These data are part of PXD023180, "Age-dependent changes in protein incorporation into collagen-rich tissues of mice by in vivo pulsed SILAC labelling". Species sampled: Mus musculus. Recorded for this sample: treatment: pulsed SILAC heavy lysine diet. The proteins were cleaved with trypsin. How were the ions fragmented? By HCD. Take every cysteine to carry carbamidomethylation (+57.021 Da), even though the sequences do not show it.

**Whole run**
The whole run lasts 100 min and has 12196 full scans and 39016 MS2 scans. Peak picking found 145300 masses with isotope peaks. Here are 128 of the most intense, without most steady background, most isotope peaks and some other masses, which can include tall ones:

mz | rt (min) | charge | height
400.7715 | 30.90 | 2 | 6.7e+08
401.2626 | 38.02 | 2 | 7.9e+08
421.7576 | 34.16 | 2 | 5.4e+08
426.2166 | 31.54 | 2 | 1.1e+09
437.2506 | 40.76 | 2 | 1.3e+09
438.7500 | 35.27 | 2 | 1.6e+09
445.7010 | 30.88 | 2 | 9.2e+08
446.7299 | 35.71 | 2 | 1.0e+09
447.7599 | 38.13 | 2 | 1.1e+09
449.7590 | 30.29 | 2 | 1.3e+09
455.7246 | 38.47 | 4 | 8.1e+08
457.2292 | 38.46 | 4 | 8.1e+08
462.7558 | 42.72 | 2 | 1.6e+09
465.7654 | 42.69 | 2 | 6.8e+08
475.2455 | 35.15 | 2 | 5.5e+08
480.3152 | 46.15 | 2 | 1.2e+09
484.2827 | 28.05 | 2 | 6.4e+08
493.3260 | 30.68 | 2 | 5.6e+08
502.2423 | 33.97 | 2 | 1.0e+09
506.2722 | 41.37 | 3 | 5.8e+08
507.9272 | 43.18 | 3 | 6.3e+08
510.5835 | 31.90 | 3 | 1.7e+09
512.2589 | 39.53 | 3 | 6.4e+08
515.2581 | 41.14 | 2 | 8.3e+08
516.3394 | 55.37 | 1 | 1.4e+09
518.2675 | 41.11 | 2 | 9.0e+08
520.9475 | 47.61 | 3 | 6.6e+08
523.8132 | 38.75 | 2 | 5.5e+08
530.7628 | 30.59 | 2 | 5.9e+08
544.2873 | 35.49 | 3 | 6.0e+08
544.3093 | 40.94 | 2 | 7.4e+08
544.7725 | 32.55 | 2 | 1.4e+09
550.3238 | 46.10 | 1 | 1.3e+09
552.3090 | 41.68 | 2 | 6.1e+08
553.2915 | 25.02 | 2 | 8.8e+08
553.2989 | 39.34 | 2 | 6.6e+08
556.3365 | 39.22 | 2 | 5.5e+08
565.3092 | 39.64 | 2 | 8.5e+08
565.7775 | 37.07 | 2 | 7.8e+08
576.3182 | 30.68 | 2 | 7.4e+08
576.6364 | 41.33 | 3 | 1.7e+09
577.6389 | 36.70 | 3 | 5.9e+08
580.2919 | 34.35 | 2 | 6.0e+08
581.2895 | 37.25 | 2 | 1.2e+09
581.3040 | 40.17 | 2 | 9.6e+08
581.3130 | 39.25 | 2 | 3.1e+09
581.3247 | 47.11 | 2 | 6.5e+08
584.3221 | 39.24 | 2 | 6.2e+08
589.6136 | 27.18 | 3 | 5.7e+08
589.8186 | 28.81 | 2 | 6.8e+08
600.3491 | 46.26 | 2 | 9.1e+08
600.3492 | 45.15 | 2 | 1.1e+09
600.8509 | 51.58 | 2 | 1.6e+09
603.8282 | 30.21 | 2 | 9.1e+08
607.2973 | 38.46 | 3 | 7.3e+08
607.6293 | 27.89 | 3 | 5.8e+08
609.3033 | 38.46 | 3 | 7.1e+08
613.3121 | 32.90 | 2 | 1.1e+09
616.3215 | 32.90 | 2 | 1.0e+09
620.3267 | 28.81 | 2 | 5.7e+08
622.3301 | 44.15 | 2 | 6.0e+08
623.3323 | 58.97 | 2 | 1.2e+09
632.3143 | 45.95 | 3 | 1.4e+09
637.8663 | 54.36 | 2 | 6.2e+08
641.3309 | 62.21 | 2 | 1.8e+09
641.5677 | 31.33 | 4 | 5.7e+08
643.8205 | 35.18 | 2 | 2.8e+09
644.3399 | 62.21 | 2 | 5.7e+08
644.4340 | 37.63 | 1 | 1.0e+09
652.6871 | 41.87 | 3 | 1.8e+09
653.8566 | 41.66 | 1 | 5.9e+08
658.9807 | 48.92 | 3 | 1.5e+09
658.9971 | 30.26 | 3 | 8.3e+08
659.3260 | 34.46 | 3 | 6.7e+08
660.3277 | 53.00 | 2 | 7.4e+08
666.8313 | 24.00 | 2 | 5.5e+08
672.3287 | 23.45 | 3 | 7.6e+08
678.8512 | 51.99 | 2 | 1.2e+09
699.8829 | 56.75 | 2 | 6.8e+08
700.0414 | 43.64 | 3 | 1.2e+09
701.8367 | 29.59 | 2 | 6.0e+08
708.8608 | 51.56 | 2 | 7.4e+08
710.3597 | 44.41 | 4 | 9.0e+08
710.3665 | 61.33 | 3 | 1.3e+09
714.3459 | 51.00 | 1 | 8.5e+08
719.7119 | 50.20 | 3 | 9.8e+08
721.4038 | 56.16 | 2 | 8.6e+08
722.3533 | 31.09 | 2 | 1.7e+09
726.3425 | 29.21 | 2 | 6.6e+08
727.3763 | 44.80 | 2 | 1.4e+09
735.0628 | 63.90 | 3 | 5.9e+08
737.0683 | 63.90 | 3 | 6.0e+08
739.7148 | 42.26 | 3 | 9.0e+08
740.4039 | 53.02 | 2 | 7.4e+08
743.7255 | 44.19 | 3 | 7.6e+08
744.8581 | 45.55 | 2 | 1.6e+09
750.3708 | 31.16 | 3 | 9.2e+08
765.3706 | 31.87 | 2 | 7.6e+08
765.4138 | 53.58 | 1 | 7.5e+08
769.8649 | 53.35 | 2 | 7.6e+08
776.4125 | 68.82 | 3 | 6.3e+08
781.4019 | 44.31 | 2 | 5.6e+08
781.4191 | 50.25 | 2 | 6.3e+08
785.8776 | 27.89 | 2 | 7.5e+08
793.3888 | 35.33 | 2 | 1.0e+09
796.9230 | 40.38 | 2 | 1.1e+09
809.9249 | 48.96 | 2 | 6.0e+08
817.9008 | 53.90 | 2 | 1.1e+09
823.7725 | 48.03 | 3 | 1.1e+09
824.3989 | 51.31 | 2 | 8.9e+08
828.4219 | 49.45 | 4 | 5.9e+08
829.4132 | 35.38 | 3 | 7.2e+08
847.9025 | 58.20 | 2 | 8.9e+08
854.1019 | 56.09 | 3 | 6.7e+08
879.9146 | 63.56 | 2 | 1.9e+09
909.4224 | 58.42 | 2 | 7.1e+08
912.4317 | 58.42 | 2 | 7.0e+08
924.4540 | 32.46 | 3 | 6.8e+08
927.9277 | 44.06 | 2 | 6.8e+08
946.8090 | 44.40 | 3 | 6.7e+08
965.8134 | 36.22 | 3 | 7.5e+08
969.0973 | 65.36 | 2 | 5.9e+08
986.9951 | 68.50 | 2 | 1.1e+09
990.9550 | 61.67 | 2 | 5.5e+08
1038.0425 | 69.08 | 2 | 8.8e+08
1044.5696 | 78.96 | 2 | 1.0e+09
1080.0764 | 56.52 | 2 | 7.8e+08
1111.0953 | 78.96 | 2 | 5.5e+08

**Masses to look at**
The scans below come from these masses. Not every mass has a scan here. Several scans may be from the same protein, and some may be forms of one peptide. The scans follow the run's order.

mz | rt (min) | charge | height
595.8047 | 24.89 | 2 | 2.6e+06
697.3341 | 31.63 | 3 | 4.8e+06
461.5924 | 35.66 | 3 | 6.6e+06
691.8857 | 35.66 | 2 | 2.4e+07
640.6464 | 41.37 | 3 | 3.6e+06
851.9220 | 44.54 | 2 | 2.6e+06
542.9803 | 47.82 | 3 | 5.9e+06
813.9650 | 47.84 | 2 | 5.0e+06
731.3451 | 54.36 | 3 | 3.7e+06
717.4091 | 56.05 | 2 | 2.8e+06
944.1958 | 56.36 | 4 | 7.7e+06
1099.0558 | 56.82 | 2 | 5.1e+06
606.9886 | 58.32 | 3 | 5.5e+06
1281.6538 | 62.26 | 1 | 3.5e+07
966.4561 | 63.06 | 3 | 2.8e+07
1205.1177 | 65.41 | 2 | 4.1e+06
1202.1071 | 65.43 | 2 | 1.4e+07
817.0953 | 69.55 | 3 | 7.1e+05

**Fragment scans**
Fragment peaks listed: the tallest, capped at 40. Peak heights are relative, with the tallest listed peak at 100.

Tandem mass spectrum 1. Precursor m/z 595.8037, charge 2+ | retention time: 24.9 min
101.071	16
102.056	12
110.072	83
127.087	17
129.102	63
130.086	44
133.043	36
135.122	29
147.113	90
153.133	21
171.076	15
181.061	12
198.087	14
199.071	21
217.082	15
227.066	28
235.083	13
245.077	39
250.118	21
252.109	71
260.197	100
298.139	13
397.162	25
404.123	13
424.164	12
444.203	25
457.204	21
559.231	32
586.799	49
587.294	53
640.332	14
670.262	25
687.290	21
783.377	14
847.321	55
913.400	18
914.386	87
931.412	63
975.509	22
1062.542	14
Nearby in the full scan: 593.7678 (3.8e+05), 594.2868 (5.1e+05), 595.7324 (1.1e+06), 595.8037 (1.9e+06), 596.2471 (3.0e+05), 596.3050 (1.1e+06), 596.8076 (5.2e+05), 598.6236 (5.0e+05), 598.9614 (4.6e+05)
Assigned peaks:
ion	m/z
y1	147.113
y2	260.197
y8	975.509
y9	1062.542
b8	931.412
y1-H2O	129.102
y1-NH3	130.086
b2-H2O	198.087
b2-NH3	199.071
b8-H2O	913.400
b8-NH3	914.386
b8-H2O++	457.204
a1	101.071
precursor-H2O++	586.799
precursor-NH3++	587.294
internal SE	217.082
imm(E)	102.056
Peptide candidates:
#1 QSSEIRDDIK, probability 0.90
From: Nebulin (Neb, A0A571BF58)

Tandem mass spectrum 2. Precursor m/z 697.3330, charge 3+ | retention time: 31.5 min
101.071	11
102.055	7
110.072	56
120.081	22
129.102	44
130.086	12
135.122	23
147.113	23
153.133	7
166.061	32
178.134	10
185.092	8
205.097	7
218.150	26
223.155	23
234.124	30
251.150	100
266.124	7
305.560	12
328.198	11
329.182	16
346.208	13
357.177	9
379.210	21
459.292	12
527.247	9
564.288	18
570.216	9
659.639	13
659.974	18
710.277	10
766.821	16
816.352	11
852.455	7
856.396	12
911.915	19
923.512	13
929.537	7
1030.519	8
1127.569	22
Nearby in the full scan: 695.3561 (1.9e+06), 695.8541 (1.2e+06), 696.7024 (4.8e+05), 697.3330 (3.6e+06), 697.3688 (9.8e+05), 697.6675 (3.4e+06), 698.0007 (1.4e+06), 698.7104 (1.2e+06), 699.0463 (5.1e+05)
Assigned peaks:
ion	m/z
y1	147.113
y2	218.150
y3	346.208
y4	459.292
y9	1030.519
y10	1127.569
y10++	564.288
y14++	856.396
y16+++	659.639
b2	251.150
b3	379.210
b12++	766.821
b13++	816.352
y1-H2O	129.102
y1-NH3	130.086
y3-H2O	328.198
y3-NH3	329.182
y15-NH3++	911.915
a2	223.155
internal HQ	266.124
internal PDQND	570.216
imm(Q)	101.071
imm(H)	110.072
y16+++ isotope	659.974
Peptide candidates:
#1 LHQWTCHPDQNDVIQAK, probability 0.99
From: Nebulin (Neb, A0A571BF58)

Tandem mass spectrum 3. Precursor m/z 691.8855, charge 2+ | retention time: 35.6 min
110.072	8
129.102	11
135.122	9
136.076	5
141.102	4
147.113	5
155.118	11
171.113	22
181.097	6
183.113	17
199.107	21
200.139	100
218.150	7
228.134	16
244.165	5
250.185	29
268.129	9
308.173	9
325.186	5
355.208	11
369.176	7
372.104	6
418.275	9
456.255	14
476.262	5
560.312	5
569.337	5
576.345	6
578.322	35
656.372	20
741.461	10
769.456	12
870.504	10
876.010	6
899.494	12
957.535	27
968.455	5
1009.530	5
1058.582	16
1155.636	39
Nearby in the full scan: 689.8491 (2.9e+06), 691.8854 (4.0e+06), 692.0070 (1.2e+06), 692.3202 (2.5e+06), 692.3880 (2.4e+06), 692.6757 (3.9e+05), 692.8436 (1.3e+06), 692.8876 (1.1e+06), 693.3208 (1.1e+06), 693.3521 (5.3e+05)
Assigned peaks:
ion	m/z
y1	147.113
y2	218.150
y3	355.208
y4	456.255
y5	569.337
y6	656.372
y7	769.456
y8	870.504
y9	957.535
y10	1058.582
y11	1155.636
y11++	578.322
b2	228.134
b3	325.186
y1-H2O	129.102
a2	200.139
internal PT-CO	171.113
internal PT-H2O	181.097
internal PT	199.107
imm(H)	110.072
Peptide candidates:
#1 NLPTSTLSLTHAK, probability 0.99
From: Nebulin (Neb, A0A571BF58)

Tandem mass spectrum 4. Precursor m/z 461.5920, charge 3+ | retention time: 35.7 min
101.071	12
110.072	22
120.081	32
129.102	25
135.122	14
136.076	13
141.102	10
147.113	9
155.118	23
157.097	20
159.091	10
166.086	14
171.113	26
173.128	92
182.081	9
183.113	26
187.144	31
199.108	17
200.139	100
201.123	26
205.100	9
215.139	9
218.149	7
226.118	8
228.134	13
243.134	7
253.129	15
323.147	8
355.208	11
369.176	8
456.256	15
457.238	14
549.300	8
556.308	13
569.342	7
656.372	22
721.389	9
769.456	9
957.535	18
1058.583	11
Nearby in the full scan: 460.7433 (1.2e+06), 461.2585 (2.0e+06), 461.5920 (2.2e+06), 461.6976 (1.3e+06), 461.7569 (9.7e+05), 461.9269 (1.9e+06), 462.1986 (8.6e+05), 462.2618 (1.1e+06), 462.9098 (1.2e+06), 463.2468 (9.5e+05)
Same neutral mass as scan 3, at another charge and at about the same time. Recurring here: that scan's y2, y3, y4, y5, y6, y7, y9 and y10.
Assigned peaks:
ion	m/z
y1	147.113
y2	218.149
y3	355.208
y4	456.256
y5	569.342
y6	656.372
y7	769.456
y9	957.535
y10	1058.583
b2	228.134
y1-H2O	129.102
y2-NH3	201.123
a2	200.139
imm(H)	110.072
Peptide candidates:
#1 NLPTSTLSLTHAK, probability 0.99
From: Nebulin (Neb, A0A571BF58)

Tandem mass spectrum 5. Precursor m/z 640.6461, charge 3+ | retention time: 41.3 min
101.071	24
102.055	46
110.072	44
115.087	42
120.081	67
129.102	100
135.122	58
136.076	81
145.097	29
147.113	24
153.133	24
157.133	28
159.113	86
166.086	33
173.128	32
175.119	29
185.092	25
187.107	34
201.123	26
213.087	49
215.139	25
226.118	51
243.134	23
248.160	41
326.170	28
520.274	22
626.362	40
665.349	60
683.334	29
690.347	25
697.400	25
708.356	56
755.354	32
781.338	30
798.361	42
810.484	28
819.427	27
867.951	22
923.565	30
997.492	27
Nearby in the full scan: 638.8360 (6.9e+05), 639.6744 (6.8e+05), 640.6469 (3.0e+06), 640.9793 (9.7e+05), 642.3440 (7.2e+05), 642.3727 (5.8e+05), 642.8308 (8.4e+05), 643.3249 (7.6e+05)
Assigned peaks:
ion	m/z
y1	147.113
y2	248.160
y4	520.274
y5	683.334
y6	798.361
b6	708.356
y1-H2O	129.102
y6-NH3	781.338
b2-H2O	226.118
b6-H2O	690.347
imm(E)	102.055
imm(Y)	136.076
Peptide candidates:
#1 DKYTTVLETADYDR(cit)TK, probability 0.40
#2 other, probability 0.60
From: Nebulin (Neb, A0A571BF58), if the peptide is right

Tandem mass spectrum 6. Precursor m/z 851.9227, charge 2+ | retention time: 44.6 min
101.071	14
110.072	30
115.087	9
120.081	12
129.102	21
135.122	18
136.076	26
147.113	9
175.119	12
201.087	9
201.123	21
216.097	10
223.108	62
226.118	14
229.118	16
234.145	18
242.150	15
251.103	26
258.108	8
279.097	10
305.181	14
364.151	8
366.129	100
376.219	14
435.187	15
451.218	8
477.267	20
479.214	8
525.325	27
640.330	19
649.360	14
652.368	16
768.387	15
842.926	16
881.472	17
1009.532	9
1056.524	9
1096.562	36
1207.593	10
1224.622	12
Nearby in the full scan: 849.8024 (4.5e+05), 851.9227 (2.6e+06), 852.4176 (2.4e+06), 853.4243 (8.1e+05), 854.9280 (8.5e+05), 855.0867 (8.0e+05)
Assigned peaks:
ion	m/z
y1	147.113
y2	234.145
y3	305.181
y4	376.219
y5	477.267
y6	640.330
y7	768.387
y8	881.472
y9	1009.532
y10	1096.562
y11	1224.622
b2	251.103
b3	366.129
b4	479.214
y1-H2O	129.102
y11-NH3	1207.593
a2	223.108
a4	451.218
internal DL-CO	201.123
internal QS	216.097
internal DL	229.118
internal LQ	242.150
internal YD	279.097
imm(Q)	101.071
imm(Y)	136.076
Peptide candidates:
#1 SYDLQSQLQYTAASK, probability 0.90
From: Nebulin (Neb, A0A571BF58)

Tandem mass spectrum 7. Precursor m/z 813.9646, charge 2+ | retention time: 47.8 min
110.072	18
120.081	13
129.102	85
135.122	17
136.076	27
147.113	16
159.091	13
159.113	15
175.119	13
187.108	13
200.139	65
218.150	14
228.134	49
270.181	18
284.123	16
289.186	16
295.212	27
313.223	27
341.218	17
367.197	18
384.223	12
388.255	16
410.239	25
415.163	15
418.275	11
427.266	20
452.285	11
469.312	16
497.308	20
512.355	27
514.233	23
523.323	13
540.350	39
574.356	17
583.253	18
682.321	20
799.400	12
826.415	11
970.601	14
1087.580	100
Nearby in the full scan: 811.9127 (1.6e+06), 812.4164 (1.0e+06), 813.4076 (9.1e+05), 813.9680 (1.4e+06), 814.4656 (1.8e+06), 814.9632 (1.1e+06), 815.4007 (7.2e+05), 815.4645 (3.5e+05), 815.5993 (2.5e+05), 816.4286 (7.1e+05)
Assigned peaks:
ion	m/z
y1	147.113
y2	218.150
y3	289.186
y4	388.255
y6	574.356
y11	1087.580
b2	200.139
b3	313.223
b4	427.266
b5	540.350
y1-H2O	129.102
b3-H2O	295.212
b4-NH3	410.239
b5-NH3	523.323
a5	512.355
internal VS-CO	159.113
internal VS	187.108
internal IN	228.134
internal VVA	270.181
internal PAD	284.123
internal INI	341.218
internal PADM	415.163
internal KINI	469.312
internal PADMV	514.233
Peptide candidates:
#1 AKINIPADMVSVVAAK, probability 0.99
From: Nebulin (Neb, A0A571BF58)

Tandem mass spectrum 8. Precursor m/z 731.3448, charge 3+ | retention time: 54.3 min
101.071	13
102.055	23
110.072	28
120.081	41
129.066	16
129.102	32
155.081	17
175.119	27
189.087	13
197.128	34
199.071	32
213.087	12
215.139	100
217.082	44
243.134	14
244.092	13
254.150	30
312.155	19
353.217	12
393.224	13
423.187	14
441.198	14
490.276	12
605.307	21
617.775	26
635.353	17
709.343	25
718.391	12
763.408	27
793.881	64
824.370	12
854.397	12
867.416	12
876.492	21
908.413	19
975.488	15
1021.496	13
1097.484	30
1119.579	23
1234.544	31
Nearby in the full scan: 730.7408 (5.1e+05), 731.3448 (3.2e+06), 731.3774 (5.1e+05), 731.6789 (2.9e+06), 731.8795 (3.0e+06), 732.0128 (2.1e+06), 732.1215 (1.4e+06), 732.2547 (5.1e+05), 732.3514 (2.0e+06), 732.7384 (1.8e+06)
Assigned peaks:
ion	m/z
y1	175.119
y5	709.343
y6	824.370
y8	1097.484
y9	1234.544
y9++	617.775
y13++	793.881
y14++	867.416
b2	243.134
b3-H2O	312.155
b4-H2O	441.198
a1	102.055
a2	215.139
internal PG	155.081
internal SE-CO	189.087
internal SE-H2O	199.071
internal SE	217.082
internal PGV	254.150
internal PGVV	353.217
internal GVVH	393.224
internal PGVVH	490.276
imm(Q)	101.071
imm(H)	110.072
imm(F)	120.081
Peptide candidates:
#1 EISEFPGVVHCLDFQQMR, probability 0.90
From: Nebulin (Neb, A0A571BF58)

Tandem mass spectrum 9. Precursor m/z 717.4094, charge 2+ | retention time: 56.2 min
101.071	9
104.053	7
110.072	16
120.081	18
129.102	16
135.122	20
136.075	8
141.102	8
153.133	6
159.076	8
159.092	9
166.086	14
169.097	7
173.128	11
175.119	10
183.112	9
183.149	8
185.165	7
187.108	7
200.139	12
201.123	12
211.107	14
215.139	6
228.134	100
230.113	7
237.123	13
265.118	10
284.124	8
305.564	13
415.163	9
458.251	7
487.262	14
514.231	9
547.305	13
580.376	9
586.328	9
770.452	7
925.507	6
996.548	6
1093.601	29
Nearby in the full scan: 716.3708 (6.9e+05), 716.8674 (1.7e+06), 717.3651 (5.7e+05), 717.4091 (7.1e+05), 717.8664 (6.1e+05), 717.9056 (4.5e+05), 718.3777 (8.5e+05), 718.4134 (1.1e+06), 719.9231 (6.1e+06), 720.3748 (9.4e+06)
Assigned peaks:
ion	m/z
y1	153.133
y6	580.376
y9	925.507
y10	996.548
y11	1093.601
y11++	547.305
b2	228.134
y1-H2O	135.122
b2-NH3	211.107
a2	200.139
internal PAD	284.124
internal PADM	415.163
internal PADMV	514.231
imm(M)	104.053
Peptide candidates:
#1 INIPADMVSVVAAK(+6), probability 0.90
From: Nebulin (Neb, A0A571BF58)

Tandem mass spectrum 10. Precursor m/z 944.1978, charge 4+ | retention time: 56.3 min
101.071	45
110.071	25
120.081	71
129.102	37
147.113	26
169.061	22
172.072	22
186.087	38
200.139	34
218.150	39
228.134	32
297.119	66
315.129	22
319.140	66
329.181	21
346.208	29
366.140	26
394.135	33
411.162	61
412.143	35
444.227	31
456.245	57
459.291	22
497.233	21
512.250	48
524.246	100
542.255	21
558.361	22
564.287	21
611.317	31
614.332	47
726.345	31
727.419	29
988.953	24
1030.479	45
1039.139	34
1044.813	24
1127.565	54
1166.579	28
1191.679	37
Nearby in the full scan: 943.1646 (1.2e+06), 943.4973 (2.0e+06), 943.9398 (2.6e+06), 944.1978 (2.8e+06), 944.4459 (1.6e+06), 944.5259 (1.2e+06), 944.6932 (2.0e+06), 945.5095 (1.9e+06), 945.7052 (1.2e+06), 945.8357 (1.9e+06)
Assigned peaks:
ion	m/z
y1	147.113
y2	218.150
y3	346.208
y4	459.291
y5	558.361
y10	1127.565
y10++	564.287
y16++	988.953
b3	315.129
b5	542.255
y1-H2O	129.102
y2-H2O	200.139
y3-NH3	329.181
b2-H2O	169.061
b3-H2O	297.119
b4-H2O	411.162
b4-NH3	412.143
b5-H2O	524.246
internal GQ	186.087
internal NL	228.134
internal DVIQ	456.245
imm(Q)	101.071
imm(H)	110.071
Peptide candidates:
#1 EGQNLVSDIDYRQYLHQWTCHPDQNDVIQAK via the M+3 peak, probability 0.90
From: Nebulin (Neb, A0A571BF58)

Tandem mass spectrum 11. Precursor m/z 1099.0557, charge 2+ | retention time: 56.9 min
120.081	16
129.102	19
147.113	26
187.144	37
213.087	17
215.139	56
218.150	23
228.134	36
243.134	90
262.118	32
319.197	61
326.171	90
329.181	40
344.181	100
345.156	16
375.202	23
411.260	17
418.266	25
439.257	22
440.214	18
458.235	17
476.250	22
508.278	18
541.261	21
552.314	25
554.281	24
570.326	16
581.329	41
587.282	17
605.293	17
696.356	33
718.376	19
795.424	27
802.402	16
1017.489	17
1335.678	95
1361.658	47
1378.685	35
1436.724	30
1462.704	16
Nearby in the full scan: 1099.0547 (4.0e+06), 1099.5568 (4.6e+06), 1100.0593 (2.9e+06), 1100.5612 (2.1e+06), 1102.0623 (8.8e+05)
Assigned peaks:
ion	m/z
y1	147.113
y2	218.150
y3	319.197
y4	418.266
y5	581.329
y6	696.356
y7	795.424
y12	1378.685
b2	243.134
b3	344.181
b6	718.376
y1-H2O	129.102
y12-NH3	1361.658
y13-NH3	1462.704
b3-H2O	326.171
b4-H2O	439.257
b5-NH3	554.281
b7-NH3	802.402
b18-NH3++	1017.489
a2	215.139
internal LN	228.134
internal NF	262.118
internal TLN	329.181
internal LNF	375.202
internal TLNF	476.250
imm(F)	120.081
Peptide candidates:
#1 IETLNFTPVDDR(cit)VDYVTAK, probability 0.90
From: Nebulin (Neb, A0A571BF58)

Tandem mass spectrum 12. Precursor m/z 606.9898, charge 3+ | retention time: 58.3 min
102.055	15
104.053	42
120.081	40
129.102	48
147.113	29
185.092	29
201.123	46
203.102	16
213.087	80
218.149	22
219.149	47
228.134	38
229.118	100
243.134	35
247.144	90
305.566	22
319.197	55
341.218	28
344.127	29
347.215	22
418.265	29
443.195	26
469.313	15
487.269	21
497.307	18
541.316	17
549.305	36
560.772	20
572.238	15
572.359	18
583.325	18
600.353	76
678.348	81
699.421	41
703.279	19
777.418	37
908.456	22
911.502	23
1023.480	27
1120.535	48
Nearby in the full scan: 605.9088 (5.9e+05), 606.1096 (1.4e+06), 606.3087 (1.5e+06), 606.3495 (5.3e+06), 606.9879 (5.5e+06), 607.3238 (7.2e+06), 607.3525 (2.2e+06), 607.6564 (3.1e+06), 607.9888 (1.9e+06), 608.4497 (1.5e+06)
Assigned peaks:
ion	m/z
y1	147.113
y2	218.149
y3	319.197
y4	418.265
y5	549.305
y6	678.348
y7	777.418
y8	908.456
y9	1023.480
y10	1120.535
y10++	560.772
b4	487.269
b5	600.353
b6	699.421
b8	911.502
y1-H2O	129.102
y2-NH3	201.123
b5-NH3	583.325
a5	572.359
internal PD-CO	185.092
internal PD	213.087
internal IN	228.134
internal VE	229.118
internal INI	341.218
internal PDM	344.127
internal VPDM	443.195
internal KINI	469.313
internal PDMVE	572.238
internal PDMVEM	703.279
imm(E)	102.055
imm(M)	104.053
Peptide candidates:
#1 MKINIVPDMVEMVTAK, probability 0.99
From: Nebulin (Neb, A0A571BF58)

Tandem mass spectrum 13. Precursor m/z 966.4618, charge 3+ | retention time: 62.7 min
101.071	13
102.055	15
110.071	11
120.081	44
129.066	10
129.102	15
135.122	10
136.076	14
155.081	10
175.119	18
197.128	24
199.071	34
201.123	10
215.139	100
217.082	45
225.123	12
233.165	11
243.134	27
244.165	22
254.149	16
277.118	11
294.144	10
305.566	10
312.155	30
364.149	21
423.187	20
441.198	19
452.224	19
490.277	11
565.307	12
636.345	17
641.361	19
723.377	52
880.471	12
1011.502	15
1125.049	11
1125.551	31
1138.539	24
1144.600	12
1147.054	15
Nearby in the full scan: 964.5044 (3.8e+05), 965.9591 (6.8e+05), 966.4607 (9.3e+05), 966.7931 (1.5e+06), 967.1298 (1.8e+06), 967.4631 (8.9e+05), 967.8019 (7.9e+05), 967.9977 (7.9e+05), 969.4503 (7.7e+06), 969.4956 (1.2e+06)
Assigned peaks:
ion	m/z
y1	175.119
y3	452.224
y4	565.307
y5	636.345
y6	723.377
y8	1011.502
b2	243.134
b2-H2O	225.123
b3-H2O	312.155
b4-H2O	441.198
a1	102.055
a2	215.139
internal PG	155.081
internal SE-H2O	199.071
internal IS	201.123
internal SE	217.082
internal PGV	254.149
internal EF	277.118
internal SEF	364.149
internal PGVVH	490.277
imm(Q)	101.071
imm(H)	110.071
imm(F)	120.081
imm(Y)	136.076
Peptide candidates:
#1 EISEFPGVVHCLDFQQMR(cit)SALNYR, probability 0.40
#2 other, probability 0.60
From: Nebulin (Neb, A0A571BF58), if the peptide is right

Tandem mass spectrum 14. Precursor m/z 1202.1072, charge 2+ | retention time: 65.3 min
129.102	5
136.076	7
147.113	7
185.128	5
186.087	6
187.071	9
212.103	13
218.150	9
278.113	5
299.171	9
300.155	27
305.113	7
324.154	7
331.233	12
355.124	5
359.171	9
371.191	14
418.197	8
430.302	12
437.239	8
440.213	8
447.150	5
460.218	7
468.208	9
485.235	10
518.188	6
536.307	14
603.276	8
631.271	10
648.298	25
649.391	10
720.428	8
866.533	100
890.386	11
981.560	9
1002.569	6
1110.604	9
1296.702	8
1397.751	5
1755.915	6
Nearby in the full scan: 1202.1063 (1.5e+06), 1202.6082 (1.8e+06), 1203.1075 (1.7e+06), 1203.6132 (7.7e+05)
Assigned peaks:
ion	m/z
y1	147.113
y2	218.150
y3	331.233
y4	430.302
y8	866.533
y9	981.560
y10	1110.604
y12	1296.702
y13	1397.751
y16	1755.915
b2	187.071
b3	300.155
b4	371.191
b5	485.235
b6	648.298
y1-H2O	129.102
b5-NH3	468.208
b6-NH3	631.271
internal AL	185.128
internal AN	186.087
internal PN	212.103
internal NY	278.113
internal LAN	299.171
internal PPE	324.154
internal PNF	359.171
internal PPEI	437.239
internal PNFT	460.218
internal PPEIV	536.307
internal PPEIVL	649.391
imm(Y)	136.076
Peptide candidates:
#1 DALANYPNFTSVEDPPEIVLAK, probability 0.99
From: Nebulin (Neb, A0A571BF58)

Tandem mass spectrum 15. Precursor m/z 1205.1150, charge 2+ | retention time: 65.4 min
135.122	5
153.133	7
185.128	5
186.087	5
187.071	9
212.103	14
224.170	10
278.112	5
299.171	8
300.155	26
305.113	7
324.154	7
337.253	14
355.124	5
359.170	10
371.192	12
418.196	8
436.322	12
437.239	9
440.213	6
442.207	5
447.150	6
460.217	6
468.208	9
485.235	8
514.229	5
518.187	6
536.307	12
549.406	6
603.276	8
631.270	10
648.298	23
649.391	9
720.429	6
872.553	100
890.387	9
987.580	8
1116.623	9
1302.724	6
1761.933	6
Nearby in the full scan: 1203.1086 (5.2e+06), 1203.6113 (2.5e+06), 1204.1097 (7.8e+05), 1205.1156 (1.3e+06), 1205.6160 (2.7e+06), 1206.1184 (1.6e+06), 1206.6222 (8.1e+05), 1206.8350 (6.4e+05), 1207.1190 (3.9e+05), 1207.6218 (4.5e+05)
Compared with scan 14, this peptide measures about 6.02 Da heavier. The peaks in common include that scan's b2, b3, b4, b5 and b6. Shifted by that mass: scan 14's y1 to 153.133, y2 to 224.170, y3 to 337.253, y4 to 436.322, y8 to 872.553.
Assigned peaks:
ion	m/z
y1	153.133
y2	224.170
y3	337.253
y4	436.322
y5	549.406
y8	872.553
y9	987.580
y10	1116.623
y12	1302.724
y16	1761.933
b2	187.071
b3	300.155
b4	371.192
b5	485.235
b6	648.298
y1-H2O	135.122
b5-NH3	468.208
b6-NH3	631.270
internal AL	185.128
internal AN	186.087
internal PN	212.103
internal NY	278.112
internal LAN	299.171
internal PPE	324.154
internal PNF	359.170
internal PPEI	437.239
internal PNFT	460.217
internal PPEIV	536.307
internal PPEIVL	649.391
Peptide candidates:
#1 DALANYPNFTSVEDPPEIVLAK(+6), probability 0.99
From: Nebulin (Neb, A0A571BF58)

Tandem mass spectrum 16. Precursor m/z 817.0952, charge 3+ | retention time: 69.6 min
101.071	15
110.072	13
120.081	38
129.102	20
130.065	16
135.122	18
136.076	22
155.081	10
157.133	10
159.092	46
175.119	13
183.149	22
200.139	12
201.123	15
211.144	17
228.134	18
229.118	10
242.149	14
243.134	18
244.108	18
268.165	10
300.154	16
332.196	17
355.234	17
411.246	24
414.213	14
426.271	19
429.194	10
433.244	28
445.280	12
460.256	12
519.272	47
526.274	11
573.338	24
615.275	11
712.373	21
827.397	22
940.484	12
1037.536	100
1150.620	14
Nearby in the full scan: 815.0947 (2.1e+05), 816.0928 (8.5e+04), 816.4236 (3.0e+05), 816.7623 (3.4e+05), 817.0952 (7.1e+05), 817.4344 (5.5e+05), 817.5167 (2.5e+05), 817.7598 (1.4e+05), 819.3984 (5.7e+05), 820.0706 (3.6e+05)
Assigned peaks:
ion	m/z
y1	175.119
y3	411.246
y4	526.274
y6	712.373
y7	827.397
y8	940.484
y9	1037.536
y9++	519.272
y10	1150.620
b3	300.154
b4	429.194
b5	615.275
internal IP-CO	183.149
internal DL-CO	201.123
internal IP	211.144
internal GIG	228.134
internal DL	229.118
internal LE	243.134
internal GW	244.108
internal GIGW	414.213
imm(H)	110.072
imm(W)	159.092
Peptide candidates:
#1 ADLEWLRGIGWIPLDSVDHVR via the M+2 peak, probability 0.90
From: Nebulin (Neb, A0A571BF58)

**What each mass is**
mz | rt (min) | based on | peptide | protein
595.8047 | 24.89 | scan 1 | QSSEIRDDIK | Neb
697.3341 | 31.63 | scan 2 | LHQWTCHPDQNDVIQAK | Neb
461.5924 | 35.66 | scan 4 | NLPTSTLSLTHAK | Neb
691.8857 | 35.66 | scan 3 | NLPTSTLSLTHAK | Neb
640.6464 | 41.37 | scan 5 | DKYTTVLETADYDR(cit)TK (only a guess) | Neb, if the peptide is right
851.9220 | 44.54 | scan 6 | SYDLQSQLQYTAASK | Neb
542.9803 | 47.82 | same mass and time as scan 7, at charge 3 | AKINIPADMVSVVAAK | Neb
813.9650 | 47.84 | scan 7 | AKINIPADMVSVVAAK | Neb
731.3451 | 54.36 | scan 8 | EISEFPGVVHCLDFQQMR | Neb
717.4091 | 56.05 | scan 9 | INIPADMVSVVAAK(+6) | Neb
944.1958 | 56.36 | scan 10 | EGQNLVSDIDYRQYLHQWTCHPDQNDVIQAK via the M+3 peak | Neb
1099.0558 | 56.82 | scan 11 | IETLNFTPVDDR(cit)VDYVTAK | Neb
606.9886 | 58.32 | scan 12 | MKINIVPDMVEMVTAK | Neb
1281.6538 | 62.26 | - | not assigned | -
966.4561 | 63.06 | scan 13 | EISEFPGVVHCLDFQQMR(cit)SALNYR (only a guess) | Neb, if the peptide is right
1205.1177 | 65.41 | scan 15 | DALANYPNFTSVEDPPEIVLAK(+6) | Neb
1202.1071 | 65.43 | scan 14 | DALANYPNFTSVEDPPEIVLAK | Neb
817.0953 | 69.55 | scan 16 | ADLEWLRGIGWIPLDSVDHVR via the M+2 peak | Neb

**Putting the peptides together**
- Scans 1, 2, 3, 4, 6, 7, 8, 9, 10, 11, 12, 14, 15 and 16: 12 peptides of Nebulin (Neb, A0A571BF58). These scans cover residues 4875-4903, 5021-5067, 5080-5100, 5116-5137, 5235-5252, 5349-5363, 5441-5453 and 5511-5526 of its 7523 residues. Scans 5 and 13 may belong here too.